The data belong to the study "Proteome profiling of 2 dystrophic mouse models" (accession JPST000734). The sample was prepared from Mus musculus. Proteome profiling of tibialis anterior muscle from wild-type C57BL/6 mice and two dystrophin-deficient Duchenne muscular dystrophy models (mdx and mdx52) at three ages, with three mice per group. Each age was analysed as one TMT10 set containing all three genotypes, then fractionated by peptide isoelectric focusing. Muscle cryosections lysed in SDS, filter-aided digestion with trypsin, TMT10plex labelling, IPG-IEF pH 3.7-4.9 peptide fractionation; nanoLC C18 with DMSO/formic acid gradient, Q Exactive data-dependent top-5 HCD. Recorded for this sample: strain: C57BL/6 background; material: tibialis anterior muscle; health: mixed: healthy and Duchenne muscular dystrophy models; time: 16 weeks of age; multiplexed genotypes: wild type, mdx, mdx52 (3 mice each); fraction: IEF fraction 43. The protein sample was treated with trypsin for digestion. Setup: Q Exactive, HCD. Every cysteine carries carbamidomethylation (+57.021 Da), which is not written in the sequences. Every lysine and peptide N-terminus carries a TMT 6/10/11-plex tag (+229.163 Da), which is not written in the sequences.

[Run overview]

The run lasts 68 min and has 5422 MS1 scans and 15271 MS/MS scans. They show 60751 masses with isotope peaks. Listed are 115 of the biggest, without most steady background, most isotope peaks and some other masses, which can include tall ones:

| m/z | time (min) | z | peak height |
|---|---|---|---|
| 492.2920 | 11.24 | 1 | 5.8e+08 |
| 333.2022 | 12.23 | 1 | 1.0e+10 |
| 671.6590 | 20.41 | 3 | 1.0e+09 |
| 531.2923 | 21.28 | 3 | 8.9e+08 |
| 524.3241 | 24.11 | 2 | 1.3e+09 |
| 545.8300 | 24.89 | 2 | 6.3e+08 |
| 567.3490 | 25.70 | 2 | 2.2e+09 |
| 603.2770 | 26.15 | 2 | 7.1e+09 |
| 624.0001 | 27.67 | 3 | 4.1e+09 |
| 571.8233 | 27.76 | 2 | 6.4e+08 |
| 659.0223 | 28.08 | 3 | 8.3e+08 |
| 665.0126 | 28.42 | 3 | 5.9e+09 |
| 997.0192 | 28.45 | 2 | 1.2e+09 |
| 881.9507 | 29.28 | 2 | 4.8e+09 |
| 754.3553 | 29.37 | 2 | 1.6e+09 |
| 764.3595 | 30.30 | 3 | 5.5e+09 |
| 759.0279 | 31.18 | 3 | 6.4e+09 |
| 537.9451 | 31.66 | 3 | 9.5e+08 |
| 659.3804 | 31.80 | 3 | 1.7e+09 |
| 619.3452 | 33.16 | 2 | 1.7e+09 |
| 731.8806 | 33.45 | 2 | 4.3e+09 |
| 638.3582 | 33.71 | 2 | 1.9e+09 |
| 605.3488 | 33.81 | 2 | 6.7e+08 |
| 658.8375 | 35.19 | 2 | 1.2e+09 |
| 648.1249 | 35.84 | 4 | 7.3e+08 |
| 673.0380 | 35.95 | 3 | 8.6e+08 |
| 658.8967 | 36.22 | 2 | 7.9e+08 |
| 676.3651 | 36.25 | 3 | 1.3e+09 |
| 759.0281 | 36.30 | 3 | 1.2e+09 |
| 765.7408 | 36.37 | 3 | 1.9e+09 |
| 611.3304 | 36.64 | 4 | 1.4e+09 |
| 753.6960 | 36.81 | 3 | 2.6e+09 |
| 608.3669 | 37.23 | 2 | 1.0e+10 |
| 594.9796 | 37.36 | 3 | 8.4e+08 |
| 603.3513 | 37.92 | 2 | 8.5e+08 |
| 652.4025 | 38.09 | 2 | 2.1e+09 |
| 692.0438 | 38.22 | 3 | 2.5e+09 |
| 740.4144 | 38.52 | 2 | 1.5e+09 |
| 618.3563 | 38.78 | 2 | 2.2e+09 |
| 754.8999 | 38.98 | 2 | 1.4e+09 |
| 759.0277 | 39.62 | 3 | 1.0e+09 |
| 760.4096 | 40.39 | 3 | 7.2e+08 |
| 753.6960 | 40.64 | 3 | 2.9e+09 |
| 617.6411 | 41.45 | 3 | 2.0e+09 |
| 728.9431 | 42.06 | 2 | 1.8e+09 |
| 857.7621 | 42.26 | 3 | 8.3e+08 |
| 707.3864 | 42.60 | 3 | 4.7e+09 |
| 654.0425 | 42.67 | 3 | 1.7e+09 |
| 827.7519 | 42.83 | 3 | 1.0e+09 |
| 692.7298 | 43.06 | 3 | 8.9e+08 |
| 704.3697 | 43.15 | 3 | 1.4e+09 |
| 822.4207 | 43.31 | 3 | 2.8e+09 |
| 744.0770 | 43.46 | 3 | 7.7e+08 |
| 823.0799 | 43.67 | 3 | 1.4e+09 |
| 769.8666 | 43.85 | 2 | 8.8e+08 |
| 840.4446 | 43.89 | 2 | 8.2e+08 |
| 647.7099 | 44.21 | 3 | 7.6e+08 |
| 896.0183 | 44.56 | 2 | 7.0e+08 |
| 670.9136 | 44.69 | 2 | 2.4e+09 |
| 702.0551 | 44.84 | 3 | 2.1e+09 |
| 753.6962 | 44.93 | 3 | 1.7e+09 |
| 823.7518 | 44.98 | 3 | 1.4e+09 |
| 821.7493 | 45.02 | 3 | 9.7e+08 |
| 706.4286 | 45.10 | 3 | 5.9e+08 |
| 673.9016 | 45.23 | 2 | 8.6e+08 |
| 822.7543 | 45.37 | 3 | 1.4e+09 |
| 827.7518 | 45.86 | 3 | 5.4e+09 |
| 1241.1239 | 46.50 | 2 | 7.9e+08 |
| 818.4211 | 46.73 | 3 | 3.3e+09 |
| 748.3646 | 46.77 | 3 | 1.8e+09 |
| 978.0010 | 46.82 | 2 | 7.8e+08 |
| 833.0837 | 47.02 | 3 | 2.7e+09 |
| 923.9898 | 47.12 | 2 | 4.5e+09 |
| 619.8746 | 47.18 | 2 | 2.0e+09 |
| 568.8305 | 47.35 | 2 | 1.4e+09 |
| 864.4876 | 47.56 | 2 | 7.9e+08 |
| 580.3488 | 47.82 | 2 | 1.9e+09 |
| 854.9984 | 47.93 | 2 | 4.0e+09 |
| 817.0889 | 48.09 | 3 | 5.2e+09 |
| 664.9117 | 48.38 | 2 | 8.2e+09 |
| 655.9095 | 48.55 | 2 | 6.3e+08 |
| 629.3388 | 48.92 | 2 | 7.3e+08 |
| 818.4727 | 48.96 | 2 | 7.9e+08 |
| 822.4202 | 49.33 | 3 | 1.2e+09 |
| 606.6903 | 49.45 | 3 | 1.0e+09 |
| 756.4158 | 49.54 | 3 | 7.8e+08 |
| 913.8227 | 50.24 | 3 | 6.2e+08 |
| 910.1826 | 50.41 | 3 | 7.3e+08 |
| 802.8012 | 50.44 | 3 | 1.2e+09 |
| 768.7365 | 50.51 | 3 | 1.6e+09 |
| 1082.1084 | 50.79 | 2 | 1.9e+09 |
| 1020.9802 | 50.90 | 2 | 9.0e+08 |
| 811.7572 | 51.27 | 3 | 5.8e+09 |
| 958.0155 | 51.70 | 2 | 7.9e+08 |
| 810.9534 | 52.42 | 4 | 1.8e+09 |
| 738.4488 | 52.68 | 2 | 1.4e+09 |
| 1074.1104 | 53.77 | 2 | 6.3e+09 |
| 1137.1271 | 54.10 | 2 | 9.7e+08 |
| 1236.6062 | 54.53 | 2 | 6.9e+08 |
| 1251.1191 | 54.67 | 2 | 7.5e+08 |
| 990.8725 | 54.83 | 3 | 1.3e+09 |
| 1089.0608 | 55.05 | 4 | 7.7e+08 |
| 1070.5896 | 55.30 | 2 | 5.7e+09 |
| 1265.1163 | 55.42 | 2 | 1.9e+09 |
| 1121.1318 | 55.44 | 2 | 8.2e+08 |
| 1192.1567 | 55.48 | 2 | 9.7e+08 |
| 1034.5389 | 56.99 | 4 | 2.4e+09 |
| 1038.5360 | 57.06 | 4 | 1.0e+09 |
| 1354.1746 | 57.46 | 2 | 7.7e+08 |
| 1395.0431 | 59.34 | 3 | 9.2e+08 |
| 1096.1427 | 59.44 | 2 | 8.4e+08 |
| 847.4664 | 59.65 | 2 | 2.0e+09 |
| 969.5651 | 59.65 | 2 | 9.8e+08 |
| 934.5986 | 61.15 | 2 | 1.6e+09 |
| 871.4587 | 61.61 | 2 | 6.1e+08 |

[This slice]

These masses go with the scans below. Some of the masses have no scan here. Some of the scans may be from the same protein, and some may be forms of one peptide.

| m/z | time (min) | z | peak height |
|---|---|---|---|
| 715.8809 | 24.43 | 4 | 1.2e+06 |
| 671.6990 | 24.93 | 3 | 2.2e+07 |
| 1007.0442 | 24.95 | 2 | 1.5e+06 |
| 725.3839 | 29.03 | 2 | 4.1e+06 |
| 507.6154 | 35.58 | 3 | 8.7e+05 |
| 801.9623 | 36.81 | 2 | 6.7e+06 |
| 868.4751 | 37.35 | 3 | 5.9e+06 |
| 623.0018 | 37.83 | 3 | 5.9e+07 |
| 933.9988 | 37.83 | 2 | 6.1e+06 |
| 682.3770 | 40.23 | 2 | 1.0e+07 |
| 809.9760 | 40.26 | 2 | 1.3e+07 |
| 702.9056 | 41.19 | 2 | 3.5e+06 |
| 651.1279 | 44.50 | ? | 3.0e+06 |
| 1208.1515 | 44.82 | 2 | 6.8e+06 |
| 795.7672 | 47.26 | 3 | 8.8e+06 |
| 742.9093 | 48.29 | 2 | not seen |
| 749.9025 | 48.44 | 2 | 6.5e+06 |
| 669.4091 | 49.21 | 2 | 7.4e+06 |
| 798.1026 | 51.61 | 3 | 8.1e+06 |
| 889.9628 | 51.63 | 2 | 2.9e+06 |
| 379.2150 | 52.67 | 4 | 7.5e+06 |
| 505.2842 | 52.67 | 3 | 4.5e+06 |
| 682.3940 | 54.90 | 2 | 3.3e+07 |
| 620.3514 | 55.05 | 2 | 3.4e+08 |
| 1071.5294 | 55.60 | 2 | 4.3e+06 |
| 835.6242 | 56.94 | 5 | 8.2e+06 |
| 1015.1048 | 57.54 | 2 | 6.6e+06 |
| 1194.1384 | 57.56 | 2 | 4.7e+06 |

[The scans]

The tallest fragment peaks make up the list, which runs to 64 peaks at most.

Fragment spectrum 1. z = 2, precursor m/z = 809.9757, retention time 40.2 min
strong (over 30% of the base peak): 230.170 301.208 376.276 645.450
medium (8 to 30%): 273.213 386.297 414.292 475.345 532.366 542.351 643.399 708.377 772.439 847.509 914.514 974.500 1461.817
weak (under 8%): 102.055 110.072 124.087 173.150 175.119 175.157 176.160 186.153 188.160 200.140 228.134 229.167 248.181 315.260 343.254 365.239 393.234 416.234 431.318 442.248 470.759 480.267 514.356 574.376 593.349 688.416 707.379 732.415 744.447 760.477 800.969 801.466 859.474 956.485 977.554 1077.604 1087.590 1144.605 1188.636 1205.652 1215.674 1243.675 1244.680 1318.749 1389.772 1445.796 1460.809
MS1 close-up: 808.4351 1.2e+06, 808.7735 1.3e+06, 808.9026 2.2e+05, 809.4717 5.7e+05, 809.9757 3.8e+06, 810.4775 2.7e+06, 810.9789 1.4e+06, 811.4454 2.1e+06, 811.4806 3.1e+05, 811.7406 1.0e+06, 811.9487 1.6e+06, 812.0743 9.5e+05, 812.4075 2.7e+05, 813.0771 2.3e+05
Possible sequences:
* AIQTESDLGVK - 99%
From: Large ribosomal subunit protein mL46 (Mrpl46, Q9EQI8)
Peaks accounted for:
  102.055 E immonium
  230.170 tag ion
  273.213 a1
  301.208 b1
  376.276 y1
  386.297 a2
  414.292 b2
  475.345 y2
  480.267 y7-NH3²⁺
  514.356 a3
  532.366 y3
  542.351 b3
  643.399 b4
  645.450 y4
  744.447 a5
  760.477 y5
  772.439 b5
  800.969 precursor-H2O²⁺
  801.466 precursor-NH3²⁺
  847.509 y6
  859.474 b6
  956.485 b7-H2O
  974.500 b7
  1077.604 y8
  1087.590 b8
  1144.605 b9
  1188.636 y9-NH3
  1205.652 y9
  1215.674 a10
  1243.675 b10
  1244.680 b10 13C
  1318.749 y10

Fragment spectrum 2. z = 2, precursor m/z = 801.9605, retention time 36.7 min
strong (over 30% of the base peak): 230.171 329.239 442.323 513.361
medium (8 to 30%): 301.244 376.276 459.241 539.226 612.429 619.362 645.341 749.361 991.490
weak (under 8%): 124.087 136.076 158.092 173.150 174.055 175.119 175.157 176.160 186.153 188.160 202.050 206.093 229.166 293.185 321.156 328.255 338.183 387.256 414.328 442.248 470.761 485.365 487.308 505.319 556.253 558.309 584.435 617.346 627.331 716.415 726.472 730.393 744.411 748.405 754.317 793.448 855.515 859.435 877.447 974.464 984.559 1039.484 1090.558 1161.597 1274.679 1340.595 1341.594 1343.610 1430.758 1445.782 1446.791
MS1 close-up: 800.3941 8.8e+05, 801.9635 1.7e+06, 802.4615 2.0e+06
Possible sequences:
* VLAVNQ(+0.98)ENEK - 99%
From: Alpha-actinin-3 (Actn3, O88990)
Peaks accounted for:
  230.171 tag ion
  301.244 a1
  329.239 b1
  376.276 y1
  414.328 a2
  442.323 b2
  485.365 a3
  487.308 y2-H2O
  505.319 y2
  513.361 b3
  584.435 a4
  612.429 b4
  619.362 y3
  726.472 b5
  730.393 y4-H2O
  748.405 y4
  793.448 precursor-NH3²⁺
  855.515 b6
  859.435 y5-H2O
  877.447 y5
  974.464 y6-NH3
  984.559 b7
  991.490 y6
  1090.558 y7
  1161.597 y8
  1274.679 y9

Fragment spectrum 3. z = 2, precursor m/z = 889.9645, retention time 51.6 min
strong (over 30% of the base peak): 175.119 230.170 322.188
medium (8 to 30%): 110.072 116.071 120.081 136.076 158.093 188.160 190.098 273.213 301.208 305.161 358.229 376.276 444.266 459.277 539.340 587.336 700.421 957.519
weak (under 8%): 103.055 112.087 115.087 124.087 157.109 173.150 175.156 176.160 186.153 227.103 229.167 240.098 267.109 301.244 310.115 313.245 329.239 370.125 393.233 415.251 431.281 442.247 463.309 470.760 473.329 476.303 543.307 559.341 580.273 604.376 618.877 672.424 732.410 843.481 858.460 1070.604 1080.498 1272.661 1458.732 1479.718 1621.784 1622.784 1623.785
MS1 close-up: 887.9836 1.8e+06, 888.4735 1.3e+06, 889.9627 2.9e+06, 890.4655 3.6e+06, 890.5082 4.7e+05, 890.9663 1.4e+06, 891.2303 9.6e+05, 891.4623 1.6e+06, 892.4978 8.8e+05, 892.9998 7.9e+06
Possible sequences:
* AGTQIE(+14.02)NIEE(+14.02)DFR - 70%
* AGTQIE(+14.02)NIEED(+14.02)FR - 15%
From: Alpha-actinin-3 (Actn3, O88990) (or a close relative)
Peaks accounted for, taking the likeliest candidate:
  112.087 R-NH3 immonium
  120.081 F immonium
  157.109 y1-H2O
  158.093 y1-NH3
  175.119 y1
  230.170 tag ion
  273.213 a1
  301.208 b1
  305.161 y2-NH3
  322.188 y2
  358.229 b2
  431.281 a3
  459.277 b3
  559.341 a4
  580.273 y4
  587.336 b4
  672.424 a5
  700.421 b5
  843.481 b6
  957.519 b7
  1070.604 b8

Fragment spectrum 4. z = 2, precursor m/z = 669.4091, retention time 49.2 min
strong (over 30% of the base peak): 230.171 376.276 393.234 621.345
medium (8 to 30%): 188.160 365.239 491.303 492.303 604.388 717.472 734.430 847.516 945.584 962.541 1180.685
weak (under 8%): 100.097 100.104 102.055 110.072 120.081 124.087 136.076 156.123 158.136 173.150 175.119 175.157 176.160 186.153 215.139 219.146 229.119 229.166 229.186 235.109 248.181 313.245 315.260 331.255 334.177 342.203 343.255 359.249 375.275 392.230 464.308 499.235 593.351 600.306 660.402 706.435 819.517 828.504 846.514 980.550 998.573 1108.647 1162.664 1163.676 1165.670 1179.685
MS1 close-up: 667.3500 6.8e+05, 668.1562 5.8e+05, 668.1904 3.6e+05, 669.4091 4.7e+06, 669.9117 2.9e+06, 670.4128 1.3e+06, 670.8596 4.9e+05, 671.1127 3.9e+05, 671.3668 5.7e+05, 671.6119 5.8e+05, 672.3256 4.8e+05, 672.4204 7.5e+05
Possible sequences:
* YVELLDK - 99%
From: AP-1 complex subunit sigma-1A (Ap1s1, P61967) (or a close relative)
Peaks accounted for:
  102.055 E immonium
  136.076 Y immonium
  229.119 internal VE
  230.171 tag ion
  342.203 internal VEL
  359.249 y1-NH3
  365.239 a1
  376.276 y1
  393.234 b1
  464.308 a2
  491.303 y2
  492.303 b2
  593.351 a3
  604.388 y3
  621.345 b3
  660.402 precursor-H2O²⁺
  706.435 a4
  717.472 y4
  734.430 b4
  819.517 a5
  828.504 y5-H2O
  846.514 y5
  847.516 b5
  945.584 y6
  962.541 b6

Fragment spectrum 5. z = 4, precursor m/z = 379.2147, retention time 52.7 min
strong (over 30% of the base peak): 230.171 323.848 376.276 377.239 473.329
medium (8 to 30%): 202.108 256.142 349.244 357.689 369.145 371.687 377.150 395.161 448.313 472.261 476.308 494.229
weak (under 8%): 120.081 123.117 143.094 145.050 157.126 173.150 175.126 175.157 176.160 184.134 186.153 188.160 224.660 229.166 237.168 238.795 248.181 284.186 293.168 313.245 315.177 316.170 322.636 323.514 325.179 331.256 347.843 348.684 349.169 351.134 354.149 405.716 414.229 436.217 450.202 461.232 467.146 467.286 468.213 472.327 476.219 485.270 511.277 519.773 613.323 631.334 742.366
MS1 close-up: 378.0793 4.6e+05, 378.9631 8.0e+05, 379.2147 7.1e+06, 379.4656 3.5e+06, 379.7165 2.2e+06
Possible sequences:
* FVVELADPK and a calcium ion in place of two protons (+37.947 Da), position not fixed by the fragments - 90%
From: Myosin-binding protein C, slow-type (Mybpc1, Q6P6L5)
Peaks accounted for:
  120.081 F immonium
  230.171 tag ion
  237.168 y2²⁺
  349.244 a1
  376.276 y1
  377.239 b1
  448.313 a2
  461.232 y6-H2O²⁺
  467.146 internal E(+37.95)LAD
  473.329 y2
  476.308 b2
  519.773 y7²⁺
  742.366 b4

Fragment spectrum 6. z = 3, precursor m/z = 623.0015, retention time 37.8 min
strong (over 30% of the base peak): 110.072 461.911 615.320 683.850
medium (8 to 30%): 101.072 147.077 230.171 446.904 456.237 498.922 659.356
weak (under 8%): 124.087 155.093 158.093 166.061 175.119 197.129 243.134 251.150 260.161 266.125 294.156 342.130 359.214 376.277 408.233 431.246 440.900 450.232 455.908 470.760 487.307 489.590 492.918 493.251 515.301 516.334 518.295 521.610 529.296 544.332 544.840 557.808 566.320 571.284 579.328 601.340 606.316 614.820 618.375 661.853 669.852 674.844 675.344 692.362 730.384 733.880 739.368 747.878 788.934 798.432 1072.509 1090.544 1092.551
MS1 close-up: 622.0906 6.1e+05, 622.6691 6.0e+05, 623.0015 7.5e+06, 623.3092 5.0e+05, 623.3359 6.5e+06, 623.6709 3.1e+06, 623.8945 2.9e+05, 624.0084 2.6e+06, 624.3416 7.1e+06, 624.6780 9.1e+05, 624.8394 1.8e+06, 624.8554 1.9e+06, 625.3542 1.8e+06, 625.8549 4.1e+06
Possible sequences:
* SNIDRLEGDHQLLQ - 99%
From: Alpha-actinin-3 (Actn3, O88990)
Peaks accounted for:
  101.072 Q immonium
  110.072 H immonium
  147.077 y1
  230.171 tag ion
  243.134 y2-NH3
  260.161 y2
  266.125 internal HQ
  408.233 b5²⁺
  431.246 b2
  516.334 a3
  529.296 b7²⁺
  544.332 b3
  557.808 b8²⁺
  606.316 b9-H2O²⁺
  615.320 b9²⁺
  659.356 b4
  674.844 b10-H2O²⁺
  675.344 b10-H2O²⁺ 13C
  683.850 b10²⁺
  739.368 b11-NH3²⁺
  747.878 b11²⁺
  798.432 b5-NH3

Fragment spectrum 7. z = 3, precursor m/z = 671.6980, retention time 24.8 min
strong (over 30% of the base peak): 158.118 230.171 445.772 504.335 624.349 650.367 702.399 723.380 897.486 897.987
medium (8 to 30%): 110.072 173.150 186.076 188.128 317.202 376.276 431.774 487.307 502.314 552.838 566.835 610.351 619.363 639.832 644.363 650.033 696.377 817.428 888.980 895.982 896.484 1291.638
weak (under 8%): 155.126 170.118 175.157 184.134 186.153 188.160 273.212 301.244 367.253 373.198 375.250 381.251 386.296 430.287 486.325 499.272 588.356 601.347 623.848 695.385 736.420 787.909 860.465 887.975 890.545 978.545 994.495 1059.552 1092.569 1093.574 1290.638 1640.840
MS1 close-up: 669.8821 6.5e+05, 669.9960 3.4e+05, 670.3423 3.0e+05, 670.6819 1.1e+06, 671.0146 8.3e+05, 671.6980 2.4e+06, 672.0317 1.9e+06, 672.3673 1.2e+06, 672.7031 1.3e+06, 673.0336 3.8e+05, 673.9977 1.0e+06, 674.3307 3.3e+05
Possible sequences:
* SSKELEDM(+15.99)N(+0.98)QK - 99%
From: Troponin I, fast skeletal muscle (Tnni2, P13412)
Peaks accounted for:
  230.171 tag ion
  317.202 b1
  376.276 y1
  381.251 b3²⁺
  445.772 b4²⁺
  486.325 y2-H2O
  487.307 y2-NH3
  502.314 b5²⁺
  504.335 y2
  566.835 b6²⁺
  601.347 y3-H2O
  619.363 y3
  624.349 b7²⁺
  650.367 precursor-CH4SO³⁺
  702.399 y4-CH4SO
  817.428 y5-CH4SO
  890.545 b4
  1059.552 y7-CH4SO

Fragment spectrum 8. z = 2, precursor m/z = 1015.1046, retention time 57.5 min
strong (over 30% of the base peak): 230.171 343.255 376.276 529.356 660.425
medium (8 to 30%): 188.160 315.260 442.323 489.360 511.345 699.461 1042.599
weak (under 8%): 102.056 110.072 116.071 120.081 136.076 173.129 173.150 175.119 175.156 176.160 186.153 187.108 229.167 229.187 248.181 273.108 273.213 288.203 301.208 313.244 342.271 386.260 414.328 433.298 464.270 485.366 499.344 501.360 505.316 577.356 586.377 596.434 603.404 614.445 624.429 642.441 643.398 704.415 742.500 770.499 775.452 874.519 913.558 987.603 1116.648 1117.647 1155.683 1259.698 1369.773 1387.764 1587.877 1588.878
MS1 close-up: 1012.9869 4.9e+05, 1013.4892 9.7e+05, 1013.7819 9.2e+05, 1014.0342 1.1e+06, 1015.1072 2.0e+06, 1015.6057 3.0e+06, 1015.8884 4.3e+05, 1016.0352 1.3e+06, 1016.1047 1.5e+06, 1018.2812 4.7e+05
Possible sequences:
* LVSIGAE(+14.02)EIVDGNLK - 90%
From: Alpha-actinin-3 (Actn3, O88990)
Peaks accounted for:
  102.056 E immonium
  187.108 internal VS
  230.171 tag ion
  273.108 internal E(+14.02)E
  315.260 a1
  343.255 b1
  376.276 y1
  414.328 a2
  442.323 b2
  489.360 y2
  501.360 a3
  511.345 b3-H2O
  529.356 b3
  586.377 y3-NH3
  603.404 y3
  614.445 a4
  624.429 b4-H2O
  642.441 b4
  643.398 y4-NH3
  660.425 y4
  699.461 b5
  742.500 a6
  770.499 b6
  775.452 y5
  874.519 y6
  913.558 b7
  987.603 y7
  1042.599 b8
  1116.648 y8
  1117.647 y8 13C
  1155.683 b9
  1259.698 y9
  1369.773 b11
  1387.764 y11
  1587.877 y13
  1588.878 y13 13C

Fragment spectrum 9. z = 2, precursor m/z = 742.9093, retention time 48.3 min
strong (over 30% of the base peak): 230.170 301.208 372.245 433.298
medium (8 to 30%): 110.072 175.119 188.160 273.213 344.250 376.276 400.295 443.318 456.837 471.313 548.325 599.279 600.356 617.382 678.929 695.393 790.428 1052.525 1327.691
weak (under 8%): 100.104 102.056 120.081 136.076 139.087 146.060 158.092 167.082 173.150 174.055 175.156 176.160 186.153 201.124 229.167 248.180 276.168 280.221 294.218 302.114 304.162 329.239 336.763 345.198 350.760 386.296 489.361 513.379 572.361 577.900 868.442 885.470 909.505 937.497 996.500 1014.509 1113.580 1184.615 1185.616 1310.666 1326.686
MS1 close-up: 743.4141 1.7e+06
Possible sequences:
* AAVEW(+3.99)FDGK - 90%
From: RNA-binding protein EWS (Ewsr1, Q61545)
Peaks accounted for:
  102.056 E immonium
  120.081 F immonium
  230.170 tag ion
  273.213 a1
  301.208 b1
  344.250 a2
  372.245 b2
  376.276 y1
  433.298 y2
  443.318 a3
  471.313 b3
  548.325 y3
  572.361 a4
  600.356 b4
  695.393 y4
  790.428 b5
  868.442 y5-NH3
  885.470 y5
  909.505 a6
  937.497 b6
  996.500 y6-H2O
  1014.509 y6
  1052.525 b7
  1113.580 y7
  1184.615 y8
  1185.616 y8 13C

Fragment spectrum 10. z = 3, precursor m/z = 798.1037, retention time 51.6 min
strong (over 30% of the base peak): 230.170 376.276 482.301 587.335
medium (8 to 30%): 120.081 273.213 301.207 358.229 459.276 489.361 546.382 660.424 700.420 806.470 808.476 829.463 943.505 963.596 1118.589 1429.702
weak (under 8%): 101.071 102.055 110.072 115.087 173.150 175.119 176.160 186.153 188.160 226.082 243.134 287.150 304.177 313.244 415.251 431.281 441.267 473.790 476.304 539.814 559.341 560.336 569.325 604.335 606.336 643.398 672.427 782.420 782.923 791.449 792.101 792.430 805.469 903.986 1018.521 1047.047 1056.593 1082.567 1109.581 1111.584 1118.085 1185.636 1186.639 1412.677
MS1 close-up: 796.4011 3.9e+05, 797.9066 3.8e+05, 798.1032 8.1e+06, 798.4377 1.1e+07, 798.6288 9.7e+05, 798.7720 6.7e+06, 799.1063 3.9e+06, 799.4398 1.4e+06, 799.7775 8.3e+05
Possible sequences:
* AGTQIENIEEDFRNGLK - 99%
From: Alpha-actinin-3 (Actn3, O88990) (or a close relative)
Peaks accounted for:
  101.071 Q immonium
  102.055 E immonium
  120.081 F immonium
  230.170 tag ion
  243.134 internal IE
  273.213 a1
  301.207 b1
  304.177 internal FR
  358.229 b2
  376.276 y1
  431.281 a3
  441.267 b3-H2O
  459.276 b3
  473.790 y6-NH3²⁺
  482.301 y6²⁺
  489.361 y2
  539.814 y7²⁺
  546.382 y3
  559.341 a4
  569.325 b4-H2O
  587.335 b4
  604.335 y8²⁺
  643.398 y4-NH3
  660.424 y4
  672.427 a5
  700.420 b5
  782.420 y11²⁺
  782.923 y11²⁺ 13C
  792.101 precursor-H2O³⁺
  792.430 precursor-NH3³⁺
  829.463 b6
  943.505 b7
  963.596 y6
  1056.593 b8
  1185.636 b9
  1186.639 b9 13C
  1412.677 b11-NH3
  1429.702 b11

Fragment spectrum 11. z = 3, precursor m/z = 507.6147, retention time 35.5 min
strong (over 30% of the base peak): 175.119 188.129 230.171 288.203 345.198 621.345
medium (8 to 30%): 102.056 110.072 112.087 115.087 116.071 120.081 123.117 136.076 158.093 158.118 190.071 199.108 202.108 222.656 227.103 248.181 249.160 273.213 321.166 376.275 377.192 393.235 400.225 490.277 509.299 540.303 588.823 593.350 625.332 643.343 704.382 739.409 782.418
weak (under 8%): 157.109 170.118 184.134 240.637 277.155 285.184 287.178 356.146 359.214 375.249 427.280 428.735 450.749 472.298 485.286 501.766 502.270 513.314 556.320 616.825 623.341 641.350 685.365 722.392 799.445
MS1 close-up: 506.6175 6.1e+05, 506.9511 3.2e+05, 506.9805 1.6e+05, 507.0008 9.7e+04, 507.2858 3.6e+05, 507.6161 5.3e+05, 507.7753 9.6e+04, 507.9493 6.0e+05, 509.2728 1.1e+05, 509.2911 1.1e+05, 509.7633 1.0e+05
Possible sequences:
* N(+0.98)YITPEELRR - 99%
From: Alpha-actinin-3 (Actn3, O88990)
Peaks accounted for:
  102.056 E immonium
  112.087 R-NH3 immonium
  136.076 Y immonium
  157.109 y1-H2O
  158.093 y1-NH3
  175.119 y1
  222.656 y3²⁺
  230.171 tag ion
  287.178 y4²⁺
  345.198 b1
  356.146 internal PEE
  400.225 y6²⁺
  427.280 y3-NH3
  450.749 y7²⁺
  556.320 y4-NH3
  588.823 y9²⁺
  593.350 a3
  621.345 b3
  625.332 internal PEELR
  685.365 y5-NH3
  704.382 b4-H2O
  722.392 b4
  782.418 y6-NH3
  799.445 y6

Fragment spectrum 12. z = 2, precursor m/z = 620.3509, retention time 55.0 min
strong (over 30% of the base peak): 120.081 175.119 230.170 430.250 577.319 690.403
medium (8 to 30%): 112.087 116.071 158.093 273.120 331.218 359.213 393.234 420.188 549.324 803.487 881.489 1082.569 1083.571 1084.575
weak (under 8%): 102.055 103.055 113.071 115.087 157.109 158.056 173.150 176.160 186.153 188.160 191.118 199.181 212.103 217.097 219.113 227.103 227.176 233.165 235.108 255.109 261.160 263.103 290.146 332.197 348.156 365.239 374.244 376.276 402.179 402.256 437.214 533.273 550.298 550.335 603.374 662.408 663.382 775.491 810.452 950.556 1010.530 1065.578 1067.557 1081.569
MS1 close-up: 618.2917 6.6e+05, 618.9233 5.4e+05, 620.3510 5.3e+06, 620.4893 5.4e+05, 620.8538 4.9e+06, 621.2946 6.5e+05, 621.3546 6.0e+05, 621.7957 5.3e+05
Possible sequences:
* EAFLLFDR - 99%
From: Myosin light chain 1/3, skeletal muscle isoform (Myl1, P05977) (or a close relative)
Peaks accounted for:
  102.055 E immonium
  112.087 R-NH3 immonium
  120.081 F immonium
  157.109 y1-H2O
  158.093 y1-NH3
  175.119 y1
  191.118 internal AF-CO
  199.181 internal LL-CO
  219.113 internal AF
  227.176 internal LL
  230.170 tag ion
  233.165 internal FL-CO
  235.108 internal FD-CO
  261.160 internal FL
  263.103 internal FD
  273.120 y2-NH3
  290.146 y2
  331.218 a1
  332.197 y5²⁺
  359.213 b1
  374.244 internal FLL
  402.256 a2
  420.188 y3-NH3
  430.250 b2
  437.214 y3
  533.273 y4-NH3
  549.324 a3
  550.298 y4
  577.319 b3
  662.408 a4
  663.382 y5
  690.403 b4
  775.491 a5
  803.487 b5
  810.452 y6
  881.489 y7
  950.556 b6
  1065.578 b7

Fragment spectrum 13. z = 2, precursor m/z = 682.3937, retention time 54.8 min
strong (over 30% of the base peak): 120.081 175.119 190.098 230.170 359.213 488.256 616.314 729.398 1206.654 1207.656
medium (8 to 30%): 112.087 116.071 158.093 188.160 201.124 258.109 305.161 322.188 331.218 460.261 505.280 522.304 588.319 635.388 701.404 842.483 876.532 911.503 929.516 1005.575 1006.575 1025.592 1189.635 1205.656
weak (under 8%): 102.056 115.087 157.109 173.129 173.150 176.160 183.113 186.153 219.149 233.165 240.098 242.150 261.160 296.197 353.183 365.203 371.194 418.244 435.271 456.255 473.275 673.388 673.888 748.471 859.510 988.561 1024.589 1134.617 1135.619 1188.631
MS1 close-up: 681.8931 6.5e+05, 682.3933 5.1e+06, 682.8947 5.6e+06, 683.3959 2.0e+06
Possible sequences:
* EEQIISLFR - 99%
From: Endoribonuclease LACTB2 (Lactb2, Q99KR3)
Peaks accounted for:
  102.056 E immonium
  112.087 R-NH3 immonium
  120.081 F immonium
  157.109 y1-H2O
  158.093 y1-NH3
  173.129 internal IS-CO
  175.119 y1
  183.113 internal IS-H2O
  201.124 internal IS
  230.170 tag ion
  233.165 internal LF-CO
  240.098 internal EQ-H2O
  242.150 internal QI
  258.109 internal EQ
  261.160 internal LF
  305.161 y2-NH3
  322.188 y2
  331.218 a1
  353.183 internal EQI-H2O
  359.213 b1
  371.194 internal EQI
  418.244 y3-NH3
  435.271 y3
  460.261 a2
  488.256 b2
  505.280 y4-NH3
  522.304 y4
  588.319 a3
  616.314 b3
  635.388 y5
  673.388 precursor-H2O²⁺
  673.888 precursor-H2O²⁺ 13C
  701.404 a4
  729.398 b4
  748.471 y6
  842.483 b5
  859.510 y7-NH3
  876.532 y7
  911.503 b6-H2O
  929.516 b6
  1005.575 y8
  1006.575 y8 13C
  1024.589 b7-H2O
  1025.592 b7-H2O 13C

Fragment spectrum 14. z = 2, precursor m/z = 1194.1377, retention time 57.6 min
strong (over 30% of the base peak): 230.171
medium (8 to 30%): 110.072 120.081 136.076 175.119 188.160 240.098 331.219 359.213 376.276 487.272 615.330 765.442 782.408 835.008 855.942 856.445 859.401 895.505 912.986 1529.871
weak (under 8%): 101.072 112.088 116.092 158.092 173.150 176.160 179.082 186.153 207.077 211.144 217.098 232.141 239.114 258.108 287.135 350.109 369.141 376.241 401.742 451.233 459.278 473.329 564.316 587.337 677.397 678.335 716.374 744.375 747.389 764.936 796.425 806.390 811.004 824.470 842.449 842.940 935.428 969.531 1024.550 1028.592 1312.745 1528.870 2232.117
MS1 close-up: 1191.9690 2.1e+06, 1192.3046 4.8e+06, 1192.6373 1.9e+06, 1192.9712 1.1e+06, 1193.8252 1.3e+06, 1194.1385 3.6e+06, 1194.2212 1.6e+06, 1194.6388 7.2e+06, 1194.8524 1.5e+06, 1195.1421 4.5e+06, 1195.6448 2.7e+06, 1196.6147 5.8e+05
Possible sequences: no reliable match

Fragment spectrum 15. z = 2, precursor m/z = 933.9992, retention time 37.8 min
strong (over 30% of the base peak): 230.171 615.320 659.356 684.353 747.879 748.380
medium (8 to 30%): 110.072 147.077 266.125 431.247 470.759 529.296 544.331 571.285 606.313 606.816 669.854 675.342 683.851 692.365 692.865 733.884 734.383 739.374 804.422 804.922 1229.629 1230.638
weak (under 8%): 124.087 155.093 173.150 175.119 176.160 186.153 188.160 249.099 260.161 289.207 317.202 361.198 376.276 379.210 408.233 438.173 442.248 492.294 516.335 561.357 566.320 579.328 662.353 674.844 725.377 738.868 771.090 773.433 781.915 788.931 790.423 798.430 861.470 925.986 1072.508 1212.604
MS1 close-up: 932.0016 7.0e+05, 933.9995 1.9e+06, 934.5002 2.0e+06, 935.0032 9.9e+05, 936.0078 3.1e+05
Same neutral mass as scan 6, in a different charge state and at about the same time. Recurring here: scan 6's b3, b4, b7²⁺, b9²⁺, b10²⁺, b11²⁺, y1 and y2.
Possible sequences:
* SNIDRLEGDHQLLQ - 99%
From: Alpha-actinin-3 (Actn3, O88990)
Peaks accounted for:
  110.072 H immonium
  147.077 y1
  230.171 tag ion
  260.161 y2
  266.125 internal HQ
  289.207 a1
  317.202 b1
  379.210 internal HQL
  431.247 b2
  438.173 internal GDHQ
  492.294 internal HQLL
  516.335 a3
  529.296 b7²⁺
  544.331 b3
  606.313 b9-H2O²⁺
  606.816 b9-H2O²⁺ 13C
  615.320 b9²⁺
  659.356 b4
  674.844 b10-H2O²⁺
  675.342 b10-NH3²⁺
  683.851 b10²⁺
  738.868 b11-H2O²⁺
  747.879 b11²⁺
  748.380 b11²⁺ 13C
  798.430 b5-NH3
  804.422 b12²⁺
  804.922 b12²⁺ 13C
  1212.604 b9-NH3
  1229.629 b9
  1230.638 b9 13C

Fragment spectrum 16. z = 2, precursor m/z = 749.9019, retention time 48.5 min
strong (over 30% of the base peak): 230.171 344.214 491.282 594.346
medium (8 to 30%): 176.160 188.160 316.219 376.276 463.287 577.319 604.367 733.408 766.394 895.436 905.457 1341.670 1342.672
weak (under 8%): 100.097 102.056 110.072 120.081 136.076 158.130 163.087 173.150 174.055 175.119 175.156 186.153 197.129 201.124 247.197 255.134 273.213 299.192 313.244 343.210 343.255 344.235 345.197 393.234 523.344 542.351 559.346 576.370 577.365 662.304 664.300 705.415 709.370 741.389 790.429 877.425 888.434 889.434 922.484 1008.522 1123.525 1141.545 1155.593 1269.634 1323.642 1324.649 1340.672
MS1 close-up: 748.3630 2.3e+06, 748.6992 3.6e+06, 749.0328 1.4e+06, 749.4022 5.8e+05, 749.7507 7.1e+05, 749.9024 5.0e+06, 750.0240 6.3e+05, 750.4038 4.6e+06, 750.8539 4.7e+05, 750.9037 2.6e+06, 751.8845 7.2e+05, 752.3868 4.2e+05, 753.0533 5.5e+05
Possible sequences:
* NFLEGDW(+31.99)K - 90%
From: Endophilin-B2 (Sh3glb2, Q8R3V5)
Peaks accounted for:
  102.056 E immonium
  120.081 F immonium
  230.171 tag ion
  316.219 a1
  344.214 b1
  376.276 y1
  463.287 a2
  491.282 b2
  576.370 a3
  577.319 y2-NH3
  594.346 y2
  604.367 b3
  705.415 a4
  709.370 y3
  733.408 b4
  741.389 precursor-NH3²⁺
  766.394 y4
  790.429 b5
  877.425 y5-H2O
  888.434 b6-NH3
  889.434 b6-NH3 13C
  895.436 y5
  905.457 b6
  1008.522 y6
  1123.525 b7
  1155.593 y7

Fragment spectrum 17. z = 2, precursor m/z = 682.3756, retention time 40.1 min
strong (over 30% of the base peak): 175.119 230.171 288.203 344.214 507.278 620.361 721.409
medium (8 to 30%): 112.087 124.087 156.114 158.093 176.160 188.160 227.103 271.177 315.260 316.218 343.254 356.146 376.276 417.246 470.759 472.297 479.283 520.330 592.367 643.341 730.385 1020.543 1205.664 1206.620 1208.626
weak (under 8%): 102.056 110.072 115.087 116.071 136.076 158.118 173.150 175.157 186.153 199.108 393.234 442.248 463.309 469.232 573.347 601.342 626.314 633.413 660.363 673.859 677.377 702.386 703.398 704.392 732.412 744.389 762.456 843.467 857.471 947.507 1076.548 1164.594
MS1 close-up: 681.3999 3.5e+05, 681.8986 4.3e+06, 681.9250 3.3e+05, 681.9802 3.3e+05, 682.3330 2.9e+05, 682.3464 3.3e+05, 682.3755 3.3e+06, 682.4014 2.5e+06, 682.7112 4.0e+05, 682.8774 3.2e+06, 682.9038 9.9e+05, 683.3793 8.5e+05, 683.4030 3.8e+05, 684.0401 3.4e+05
Possible sequences:
* NYITPEELR - 99%
From: Alpha-actinin-3 (Actn3, O88990)
Peaks accounted for:
  102.056 E immonium
  112.087 R-NH3 immonium
  136.076 Y immonium
  158.093 y1-NH3
  175.119 y1
  199.108 internal TP
  227.103 internal PE
  230.171 tag ion
  271.177 y2-NH3
  288.203 y2
  316.218 a1
  344.214 b1
  356.146 internal PEE
  417.246 y3
  469.232 internal PEEL
  479.283 a2
  507.278 b2
  592.367 a3
  620.361 b3
  626.314 y5-NH3
  643.341 y5
  673.859 precursor-NH3²⁺
  703.398 b4-H2O
  721.409 b4
  744.389 y6
  857.471 y7
  947.507 b6
  1020.543 y8
  1076.548 b7

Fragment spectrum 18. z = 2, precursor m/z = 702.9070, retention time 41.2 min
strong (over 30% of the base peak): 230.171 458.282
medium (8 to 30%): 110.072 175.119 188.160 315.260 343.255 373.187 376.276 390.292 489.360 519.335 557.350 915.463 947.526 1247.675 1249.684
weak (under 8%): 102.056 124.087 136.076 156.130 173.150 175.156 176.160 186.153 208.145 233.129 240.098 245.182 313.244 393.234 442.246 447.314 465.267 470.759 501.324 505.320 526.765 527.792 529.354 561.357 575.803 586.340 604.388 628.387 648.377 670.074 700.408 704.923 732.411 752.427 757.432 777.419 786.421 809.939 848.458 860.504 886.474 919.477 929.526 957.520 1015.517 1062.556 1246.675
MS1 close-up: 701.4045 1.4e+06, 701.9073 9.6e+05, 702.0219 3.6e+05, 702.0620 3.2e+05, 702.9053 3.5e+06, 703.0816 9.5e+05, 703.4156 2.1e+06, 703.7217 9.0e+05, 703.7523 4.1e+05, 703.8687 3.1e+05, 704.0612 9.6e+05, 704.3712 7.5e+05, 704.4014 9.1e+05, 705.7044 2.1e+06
Possible sequences:
* IDVAEEE(+14.02)K - 90%
From: Troponin I, fast skeletal muscle (Tnni2, P13412)
Peaks accounted for:
  102.056 E immonium
  230.171 tag ion
  315.260 a1
  343.255 b1
  376.276 y1
  458.282 b2
  501.324 y2-H2O
  519.335 y2
  529.354 a3
  557.350 b3
  628.387 b4
  648.377 y3
  757.432 b5
  777.419 y4
  848.458 y5
  886.474 b6
  947.526 y6
  1062.556 y7

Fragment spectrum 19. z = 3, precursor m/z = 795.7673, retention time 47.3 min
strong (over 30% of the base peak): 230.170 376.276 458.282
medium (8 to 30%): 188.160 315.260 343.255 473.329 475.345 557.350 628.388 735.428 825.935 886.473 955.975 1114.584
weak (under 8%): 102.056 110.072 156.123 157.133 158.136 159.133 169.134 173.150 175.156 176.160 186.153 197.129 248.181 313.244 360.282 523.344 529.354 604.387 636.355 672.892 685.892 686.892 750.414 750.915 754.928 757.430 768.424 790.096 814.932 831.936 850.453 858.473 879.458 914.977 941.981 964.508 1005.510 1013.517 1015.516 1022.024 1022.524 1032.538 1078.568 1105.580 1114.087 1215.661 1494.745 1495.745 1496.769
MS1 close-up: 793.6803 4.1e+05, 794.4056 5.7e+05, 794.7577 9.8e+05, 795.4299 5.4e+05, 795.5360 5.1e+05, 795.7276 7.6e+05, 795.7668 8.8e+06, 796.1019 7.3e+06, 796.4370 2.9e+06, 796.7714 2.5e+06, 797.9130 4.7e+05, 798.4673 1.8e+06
Against scan 18, this peptide measures about 980.48 Da heavier. Shared peaks include scan 18's b1, b2, b3, b4, b5, b6 and y1.
Possible sequences:
* IDVAEEEKYDMEVK - 99%
From: Troponin I, fast skeletal muscle (Tnni2, P13412)
Peaks accounted for:
  102.056 E immonium
  230.170 tag ion
  315.260 a1
  343.255 b1
  376.276 y1
  458.282 b2
  475.345 y2
  529.354 a3
  557.350 b3
  604.387 y3
  628.388 b4
  636.355 internal KYD
  685.892 y7²⁺
  686.892 b8²⁺
  735.428 y4
  750.414 y8²⁺
  750.915 y8²⁺ 13C
  757.430 b5
  768.424 b9²⁺
  790.096 precursor-NH3³⁺
  814.932 y9²⁺
  825.935 b10²⁺
  850.453 y5
  858.473 a6
  879.458 y10²⁺
  886.473 b6
  914.977 y11²⁺
  955.975 b12²⁺
  964.508 y12²⁺
  1005.510 b13²⁺
  1013.517 y6
  1015.516 b7
  1022.024 y13²⁺
  1022.524 y13²⁺ 13C

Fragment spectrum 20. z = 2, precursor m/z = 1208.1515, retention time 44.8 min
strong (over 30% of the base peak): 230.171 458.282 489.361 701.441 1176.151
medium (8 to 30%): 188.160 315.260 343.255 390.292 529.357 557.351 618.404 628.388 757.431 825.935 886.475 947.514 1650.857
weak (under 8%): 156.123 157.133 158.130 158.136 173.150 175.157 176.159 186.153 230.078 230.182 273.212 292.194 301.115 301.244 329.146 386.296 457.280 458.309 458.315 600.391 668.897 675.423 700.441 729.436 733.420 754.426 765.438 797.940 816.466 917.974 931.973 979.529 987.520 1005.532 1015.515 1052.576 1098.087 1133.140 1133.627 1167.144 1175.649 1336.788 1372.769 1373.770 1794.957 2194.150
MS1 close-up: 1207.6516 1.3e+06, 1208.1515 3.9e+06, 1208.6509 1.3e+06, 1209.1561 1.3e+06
Possible sequences:
* IDVAEEEKYDM(+15.99)E(+14.02)VK - 30%
From: Troponin I, fast skeletal muscle (Tnni2, P13412), if the peptide is right
Peaks accounted for:
  230.171 tag ion
  315.260 a1
  343.255 b1
  458.282 b2
  458.315 y2-NH3
  529.357 a3
  557.351 b3
  600.391 y3-H2O
  618.404 y3
  628.388 b4
  701.441 y4-CH4SO
  729.436 a5
  757.431 b5
  765.438 y4
  816.466 y5-CH4SO
  825.935 b10²⁺
  886.475 b6
  979.529 y6-CH4SO
  987.520 a7
  1015.515 b7
  1176.151 precursor-CH4SO²⁺
  1336.788 y7-CH4SO
  1372.769 b8
  1650.857 b10
  1794.957 y11-CH4SO

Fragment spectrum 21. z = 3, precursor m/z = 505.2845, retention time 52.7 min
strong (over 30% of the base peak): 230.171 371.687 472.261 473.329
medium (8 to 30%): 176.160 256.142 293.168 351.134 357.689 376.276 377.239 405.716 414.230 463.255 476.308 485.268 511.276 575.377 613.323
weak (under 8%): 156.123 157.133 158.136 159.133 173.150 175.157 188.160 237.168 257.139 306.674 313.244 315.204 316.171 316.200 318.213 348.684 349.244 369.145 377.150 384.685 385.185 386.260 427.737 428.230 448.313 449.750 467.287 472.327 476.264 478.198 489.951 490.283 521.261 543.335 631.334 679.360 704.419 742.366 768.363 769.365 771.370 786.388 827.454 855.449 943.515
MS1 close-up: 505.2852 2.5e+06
The same neutral mass as scan 5, at another charge and at about the same time. The peaks in common include that scan's b1, b2, b4, y1, y2 and y2²⁺.
Possible sequences:
* FVVELADPK with a calcium ion in place of two protons (+37.947 Da); the site is not settled - 90%
From: Myosin-binding protein C, slow-type (Mybpc1, Q6P6L5)
Peaks accounted for:
  230.171 tag ion
  237.168 y2²⁺
  349.244 a1
  376.276 y1
  377.239 b1
  448.313 a2
  473.329 y2
  476.308 b2
  575.377 b3
  742.366 b4
  827.454 a5
  855.449 b5

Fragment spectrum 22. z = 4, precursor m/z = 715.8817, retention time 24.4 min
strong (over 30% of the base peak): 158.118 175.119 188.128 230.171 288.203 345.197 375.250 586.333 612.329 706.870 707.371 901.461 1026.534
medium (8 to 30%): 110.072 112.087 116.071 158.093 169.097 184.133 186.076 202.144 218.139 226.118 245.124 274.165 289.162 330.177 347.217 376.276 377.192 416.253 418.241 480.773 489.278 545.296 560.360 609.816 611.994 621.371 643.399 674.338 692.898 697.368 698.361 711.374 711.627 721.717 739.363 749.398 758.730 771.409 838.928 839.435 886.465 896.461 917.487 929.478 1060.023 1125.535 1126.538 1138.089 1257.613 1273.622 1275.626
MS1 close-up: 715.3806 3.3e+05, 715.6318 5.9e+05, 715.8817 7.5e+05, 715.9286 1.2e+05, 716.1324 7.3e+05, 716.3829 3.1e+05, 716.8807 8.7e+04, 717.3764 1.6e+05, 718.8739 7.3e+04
Possible sequences:
* DKEEEEEEKPGTGQPAGVSR picked at isotope +1 - 99%
From: Beta-gamma crystallin domain containing 3 (Crybg3, A0A338P6N4)
Peaks accounted for:
  112.087 R-NH3 immonium
  158.093 y1-NH3
  175.119 y1
  226.118 internal PAG
  230.171 tag ion
  245.124 y2-NH3
  345.197 b1
  416.253 b3²⁺
  418.241 y4
  480.773 b4²⁺
  489.278 y5
  545.296 b5²⁺
  586.333 y6
  609.816 b6²⁺
  611.994 b9³⁺
  612.329 b9³⁺ 13C
  674.338 b7²⁺
  697.368 y7-NH3
  711.374 precursor-NH3⁴⁺
  711.627 precursor-NH3⁴⁺ 13C
  758.730 b14³⁺
  771.409 y8
  917.487 b9²⁺
  929.478 y10
  1026.534 y11

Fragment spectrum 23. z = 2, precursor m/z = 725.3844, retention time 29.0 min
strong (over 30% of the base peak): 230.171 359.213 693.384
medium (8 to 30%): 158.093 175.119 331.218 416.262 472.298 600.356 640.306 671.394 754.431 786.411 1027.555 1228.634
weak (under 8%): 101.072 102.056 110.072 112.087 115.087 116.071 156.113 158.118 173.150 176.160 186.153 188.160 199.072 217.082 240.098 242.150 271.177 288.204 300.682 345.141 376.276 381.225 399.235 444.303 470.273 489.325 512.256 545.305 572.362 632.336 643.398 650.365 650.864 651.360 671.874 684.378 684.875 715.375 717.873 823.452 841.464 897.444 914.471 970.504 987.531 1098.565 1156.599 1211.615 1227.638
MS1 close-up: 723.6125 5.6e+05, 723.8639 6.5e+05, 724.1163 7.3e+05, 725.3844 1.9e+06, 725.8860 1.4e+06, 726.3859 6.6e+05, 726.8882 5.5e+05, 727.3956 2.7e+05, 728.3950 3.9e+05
Possible sequences:
* ELQAM(+15.99)SEQLR - 99%
From: Ran-binding protein 9 (Ranbp9, P69566)
Peaks accounted for:
  101.072 Q immonium
  102.056 E immonium
  112.087 R-NH3 immonium
  158.093 y1-NH3
  175.119 y1
  230.171 tag ion
  271.177 y2-NH3
  288.204 y2
  331.218 a1
  345.141 internal SEQ
  359.213 b1
  399.235 y3-NH3
  416.262 y3
  444.303 a2
  472.298 b2
  545.305 y4
  572.362 a3
  600.356 b3
  632.336 y5
  643.398 a4
  671.394 b4
  693.384 precursor-CH4SO²⁺
  715.375 y6-CH4SO
  754.431 b5-CH4SO
  786.411 y7-CH4SO
  841.464 b6-CH4SO
  914.471 y8-CH4SO
  970.504 b7-CH4SO
  1027.555 y9-CH4SO
  1098.565 b8-CH4SO

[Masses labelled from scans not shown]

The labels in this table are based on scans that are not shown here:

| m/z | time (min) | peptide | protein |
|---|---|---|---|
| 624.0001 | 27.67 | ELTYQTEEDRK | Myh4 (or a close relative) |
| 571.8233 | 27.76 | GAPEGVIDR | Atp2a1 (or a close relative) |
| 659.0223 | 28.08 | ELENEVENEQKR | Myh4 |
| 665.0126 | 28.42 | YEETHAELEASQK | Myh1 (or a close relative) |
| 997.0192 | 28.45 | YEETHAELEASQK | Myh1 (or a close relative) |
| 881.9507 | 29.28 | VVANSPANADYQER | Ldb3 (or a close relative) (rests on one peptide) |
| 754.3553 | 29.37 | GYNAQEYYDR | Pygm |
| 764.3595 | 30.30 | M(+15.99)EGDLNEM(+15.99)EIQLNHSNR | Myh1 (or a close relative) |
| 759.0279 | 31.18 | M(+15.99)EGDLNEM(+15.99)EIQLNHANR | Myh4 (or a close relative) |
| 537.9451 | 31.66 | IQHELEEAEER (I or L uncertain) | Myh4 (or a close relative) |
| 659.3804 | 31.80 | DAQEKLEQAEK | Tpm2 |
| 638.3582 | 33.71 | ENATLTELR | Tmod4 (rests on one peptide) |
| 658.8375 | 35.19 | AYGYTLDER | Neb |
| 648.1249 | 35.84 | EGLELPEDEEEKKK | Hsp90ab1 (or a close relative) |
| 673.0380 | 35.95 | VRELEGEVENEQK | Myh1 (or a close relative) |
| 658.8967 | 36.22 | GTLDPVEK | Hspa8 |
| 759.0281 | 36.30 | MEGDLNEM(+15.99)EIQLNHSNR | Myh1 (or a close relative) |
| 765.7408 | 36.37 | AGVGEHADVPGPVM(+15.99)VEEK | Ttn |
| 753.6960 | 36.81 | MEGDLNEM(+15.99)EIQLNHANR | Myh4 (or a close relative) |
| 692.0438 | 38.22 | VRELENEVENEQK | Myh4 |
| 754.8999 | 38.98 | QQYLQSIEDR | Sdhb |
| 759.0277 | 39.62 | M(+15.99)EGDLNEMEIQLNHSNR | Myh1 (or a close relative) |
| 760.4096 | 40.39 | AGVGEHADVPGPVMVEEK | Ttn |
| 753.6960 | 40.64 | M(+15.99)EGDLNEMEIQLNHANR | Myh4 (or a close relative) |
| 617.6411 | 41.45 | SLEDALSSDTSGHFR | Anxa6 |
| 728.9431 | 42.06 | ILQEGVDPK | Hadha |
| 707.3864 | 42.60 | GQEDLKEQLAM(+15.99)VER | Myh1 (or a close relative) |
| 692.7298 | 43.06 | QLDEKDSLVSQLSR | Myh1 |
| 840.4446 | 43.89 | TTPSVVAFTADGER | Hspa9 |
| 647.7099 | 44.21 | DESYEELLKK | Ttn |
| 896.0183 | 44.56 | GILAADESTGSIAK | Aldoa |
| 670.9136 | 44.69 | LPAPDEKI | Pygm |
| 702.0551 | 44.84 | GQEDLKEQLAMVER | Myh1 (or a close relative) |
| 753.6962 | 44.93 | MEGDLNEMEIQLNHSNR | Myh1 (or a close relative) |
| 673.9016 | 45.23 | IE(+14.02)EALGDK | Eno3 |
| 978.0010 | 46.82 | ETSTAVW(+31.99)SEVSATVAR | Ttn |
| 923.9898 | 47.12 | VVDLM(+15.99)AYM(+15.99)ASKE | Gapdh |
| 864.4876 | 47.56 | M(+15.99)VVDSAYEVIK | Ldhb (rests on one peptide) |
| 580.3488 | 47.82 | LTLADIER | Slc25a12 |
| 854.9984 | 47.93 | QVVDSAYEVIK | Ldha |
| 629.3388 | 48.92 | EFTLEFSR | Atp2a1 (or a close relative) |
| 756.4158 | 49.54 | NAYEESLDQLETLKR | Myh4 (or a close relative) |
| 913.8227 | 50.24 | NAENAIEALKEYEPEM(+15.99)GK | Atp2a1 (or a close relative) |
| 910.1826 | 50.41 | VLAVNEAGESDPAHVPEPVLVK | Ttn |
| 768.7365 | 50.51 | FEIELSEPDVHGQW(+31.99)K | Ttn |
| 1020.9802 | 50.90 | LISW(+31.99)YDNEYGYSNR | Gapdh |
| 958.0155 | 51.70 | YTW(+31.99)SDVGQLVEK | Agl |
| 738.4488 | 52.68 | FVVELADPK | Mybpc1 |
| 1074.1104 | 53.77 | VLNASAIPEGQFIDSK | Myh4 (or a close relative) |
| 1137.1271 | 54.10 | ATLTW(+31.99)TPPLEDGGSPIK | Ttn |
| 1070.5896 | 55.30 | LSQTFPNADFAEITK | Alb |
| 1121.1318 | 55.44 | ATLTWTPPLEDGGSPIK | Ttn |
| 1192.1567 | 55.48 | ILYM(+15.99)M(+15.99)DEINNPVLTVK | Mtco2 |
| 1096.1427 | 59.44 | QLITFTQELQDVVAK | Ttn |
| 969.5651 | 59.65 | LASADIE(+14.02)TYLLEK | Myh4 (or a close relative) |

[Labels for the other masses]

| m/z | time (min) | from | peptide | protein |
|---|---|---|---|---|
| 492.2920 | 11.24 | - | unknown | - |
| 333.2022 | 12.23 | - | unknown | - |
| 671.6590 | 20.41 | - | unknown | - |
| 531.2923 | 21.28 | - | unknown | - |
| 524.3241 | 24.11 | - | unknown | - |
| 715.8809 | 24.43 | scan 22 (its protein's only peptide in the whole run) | DKEEEEEEKPGTGQPAGVSR picked at isotope +1 | Crybg3 (rests on one peptide) |
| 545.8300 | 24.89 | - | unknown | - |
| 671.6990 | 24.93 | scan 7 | SSKELEDM(+15.99)N(+0.98)QK | Tnni2 |
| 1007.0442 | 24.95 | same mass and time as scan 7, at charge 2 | SSKELEDM(+15.99)N(+0.98)QK | Tnni2 |
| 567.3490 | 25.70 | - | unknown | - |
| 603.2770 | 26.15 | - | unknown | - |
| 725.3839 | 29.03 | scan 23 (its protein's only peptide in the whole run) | ELQAM(+15.99)SEQLR | Ranbp9 (rests on one peptide) |
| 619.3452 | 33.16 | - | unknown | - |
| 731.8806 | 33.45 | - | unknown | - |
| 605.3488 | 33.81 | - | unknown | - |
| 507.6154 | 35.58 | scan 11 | N(+0.98)YITPEELRR | Actn3 |
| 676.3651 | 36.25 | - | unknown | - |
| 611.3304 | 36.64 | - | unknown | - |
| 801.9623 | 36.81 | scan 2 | VLAVNQ(+0.98)ENEK | Actn3 |
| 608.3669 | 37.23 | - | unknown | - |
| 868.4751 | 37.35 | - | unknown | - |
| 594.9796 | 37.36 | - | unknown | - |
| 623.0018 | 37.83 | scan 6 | SNIDRLEGDHQLLQ | Actn3 |
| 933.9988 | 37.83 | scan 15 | SNIDRLEGDHQLLQ | Actn3 |
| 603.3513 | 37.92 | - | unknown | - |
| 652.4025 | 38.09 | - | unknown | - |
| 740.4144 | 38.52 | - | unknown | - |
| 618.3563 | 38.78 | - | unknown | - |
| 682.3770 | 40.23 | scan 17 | NYITPEELR | Actn3 |
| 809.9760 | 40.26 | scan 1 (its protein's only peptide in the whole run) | AIQTESDLGVK | Mrpl46 (rests on one peptide) |
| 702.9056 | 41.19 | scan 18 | IDVAEEE(+14.02)K | Tnni2 |
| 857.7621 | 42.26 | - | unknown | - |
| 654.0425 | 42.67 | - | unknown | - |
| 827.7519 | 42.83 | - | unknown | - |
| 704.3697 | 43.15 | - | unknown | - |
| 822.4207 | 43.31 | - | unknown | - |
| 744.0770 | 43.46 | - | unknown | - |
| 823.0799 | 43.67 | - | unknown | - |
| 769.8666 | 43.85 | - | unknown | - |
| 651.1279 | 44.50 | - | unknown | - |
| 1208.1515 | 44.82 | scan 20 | IDVAEEEKYDM(+15.99)E(+14.02)VK (only a guess) | Tnni2, if the peptide is right |
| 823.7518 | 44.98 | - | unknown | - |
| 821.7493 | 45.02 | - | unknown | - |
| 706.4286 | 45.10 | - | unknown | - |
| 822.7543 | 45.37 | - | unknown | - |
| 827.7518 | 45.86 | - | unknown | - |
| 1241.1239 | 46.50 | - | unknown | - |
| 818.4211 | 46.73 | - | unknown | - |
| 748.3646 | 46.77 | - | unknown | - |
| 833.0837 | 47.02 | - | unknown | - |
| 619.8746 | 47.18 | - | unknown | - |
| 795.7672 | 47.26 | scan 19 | IDVAEEEKYDMEVK | Tnni2 |
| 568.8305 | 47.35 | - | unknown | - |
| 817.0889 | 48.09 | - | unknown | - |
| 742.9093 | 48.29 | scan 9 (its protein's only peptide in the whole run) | AAVEW(+3.99)FDGK | Ewsr1 (rests on one peptide) |
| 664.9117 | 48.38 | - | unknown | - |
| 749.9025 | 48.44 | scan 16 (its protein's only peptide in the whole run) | NFLEGDW(+31.99)K | Sh3glb2 (rests on one peptide) |
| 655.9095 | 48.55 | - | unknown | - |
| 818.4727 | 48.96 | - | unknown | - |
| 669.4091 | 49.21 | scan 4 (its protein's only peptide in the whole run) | YVELLDK | Ap1s1 (or a close relative) (rests on one peptide) |
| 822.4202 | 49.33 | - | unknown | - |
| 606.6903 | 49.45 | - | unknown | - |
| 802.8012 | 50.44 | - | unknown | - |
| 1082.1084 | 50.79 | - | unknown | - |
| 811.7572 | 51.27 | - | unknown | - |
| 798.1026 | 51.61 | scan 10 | AGTQIENIEEDFRNGLK | Actn3 (or a close relative) |
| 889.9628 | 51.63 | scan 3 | AGTQIE(+14.02)NIEE(+14.02)DFR (site uncertain) | Actn3 (or a close relative) |
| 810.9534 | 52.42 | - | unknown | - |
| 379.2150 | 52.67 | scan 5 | FVVELADPK with a calcium ion in place of two protons (+37.947 Da); the site is not settled | Mybpc1 |
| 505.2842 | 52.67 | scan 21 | FVVELADPK with a calcium ion in place of two protons (+37.947 Da) (unlocalised) | Mybpc1 |
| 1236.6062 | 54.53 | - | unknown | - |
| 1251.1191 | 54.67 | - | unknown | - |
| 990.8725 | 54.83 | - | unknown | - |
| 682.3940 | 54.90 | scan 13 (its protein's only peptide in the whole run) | EEQIISLFR | Lactb2 (rests on one peptide) |
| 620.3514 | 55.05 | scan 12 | EAFLLFDR | Myl1 (or a close relative) |
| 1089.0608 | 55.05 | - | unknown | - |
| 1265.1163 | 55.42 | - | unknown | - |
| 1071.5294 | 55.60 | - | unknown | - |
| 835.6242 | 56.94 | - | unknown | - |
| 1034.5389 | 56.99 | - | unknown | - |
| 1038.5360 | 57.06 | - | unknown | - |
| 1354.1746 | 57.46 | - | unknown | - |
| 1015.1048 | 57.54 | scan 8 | LVSIGAE(+14.02)EIVDGNLK | Actn3 |
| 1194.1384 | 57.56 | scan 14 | unknown | - |
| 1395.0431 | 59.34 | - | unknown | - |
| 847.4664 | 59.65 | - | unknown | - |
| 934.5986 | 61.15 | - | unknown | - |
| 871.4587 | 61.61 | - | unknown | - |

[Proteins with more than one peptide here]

- Scans 2, 3, 6, 8, 10, 11, 15 and 17: 7 peptides of Alpha-actinin-3 (Actn3, O88990). These scans cover residues 61-77, 120-134, 278-287, 696-709 and 849-858 of its 900 residues. 2 of the peptides could also come from a close relative.
- Scans 7, 18 and 19: 3 peptides of Troponin I, fast skeletal muscle (Tnni2, P13412). These scans cover residues 72-85 and 89-99 of its 182 residues. Scan 20 may belong here too.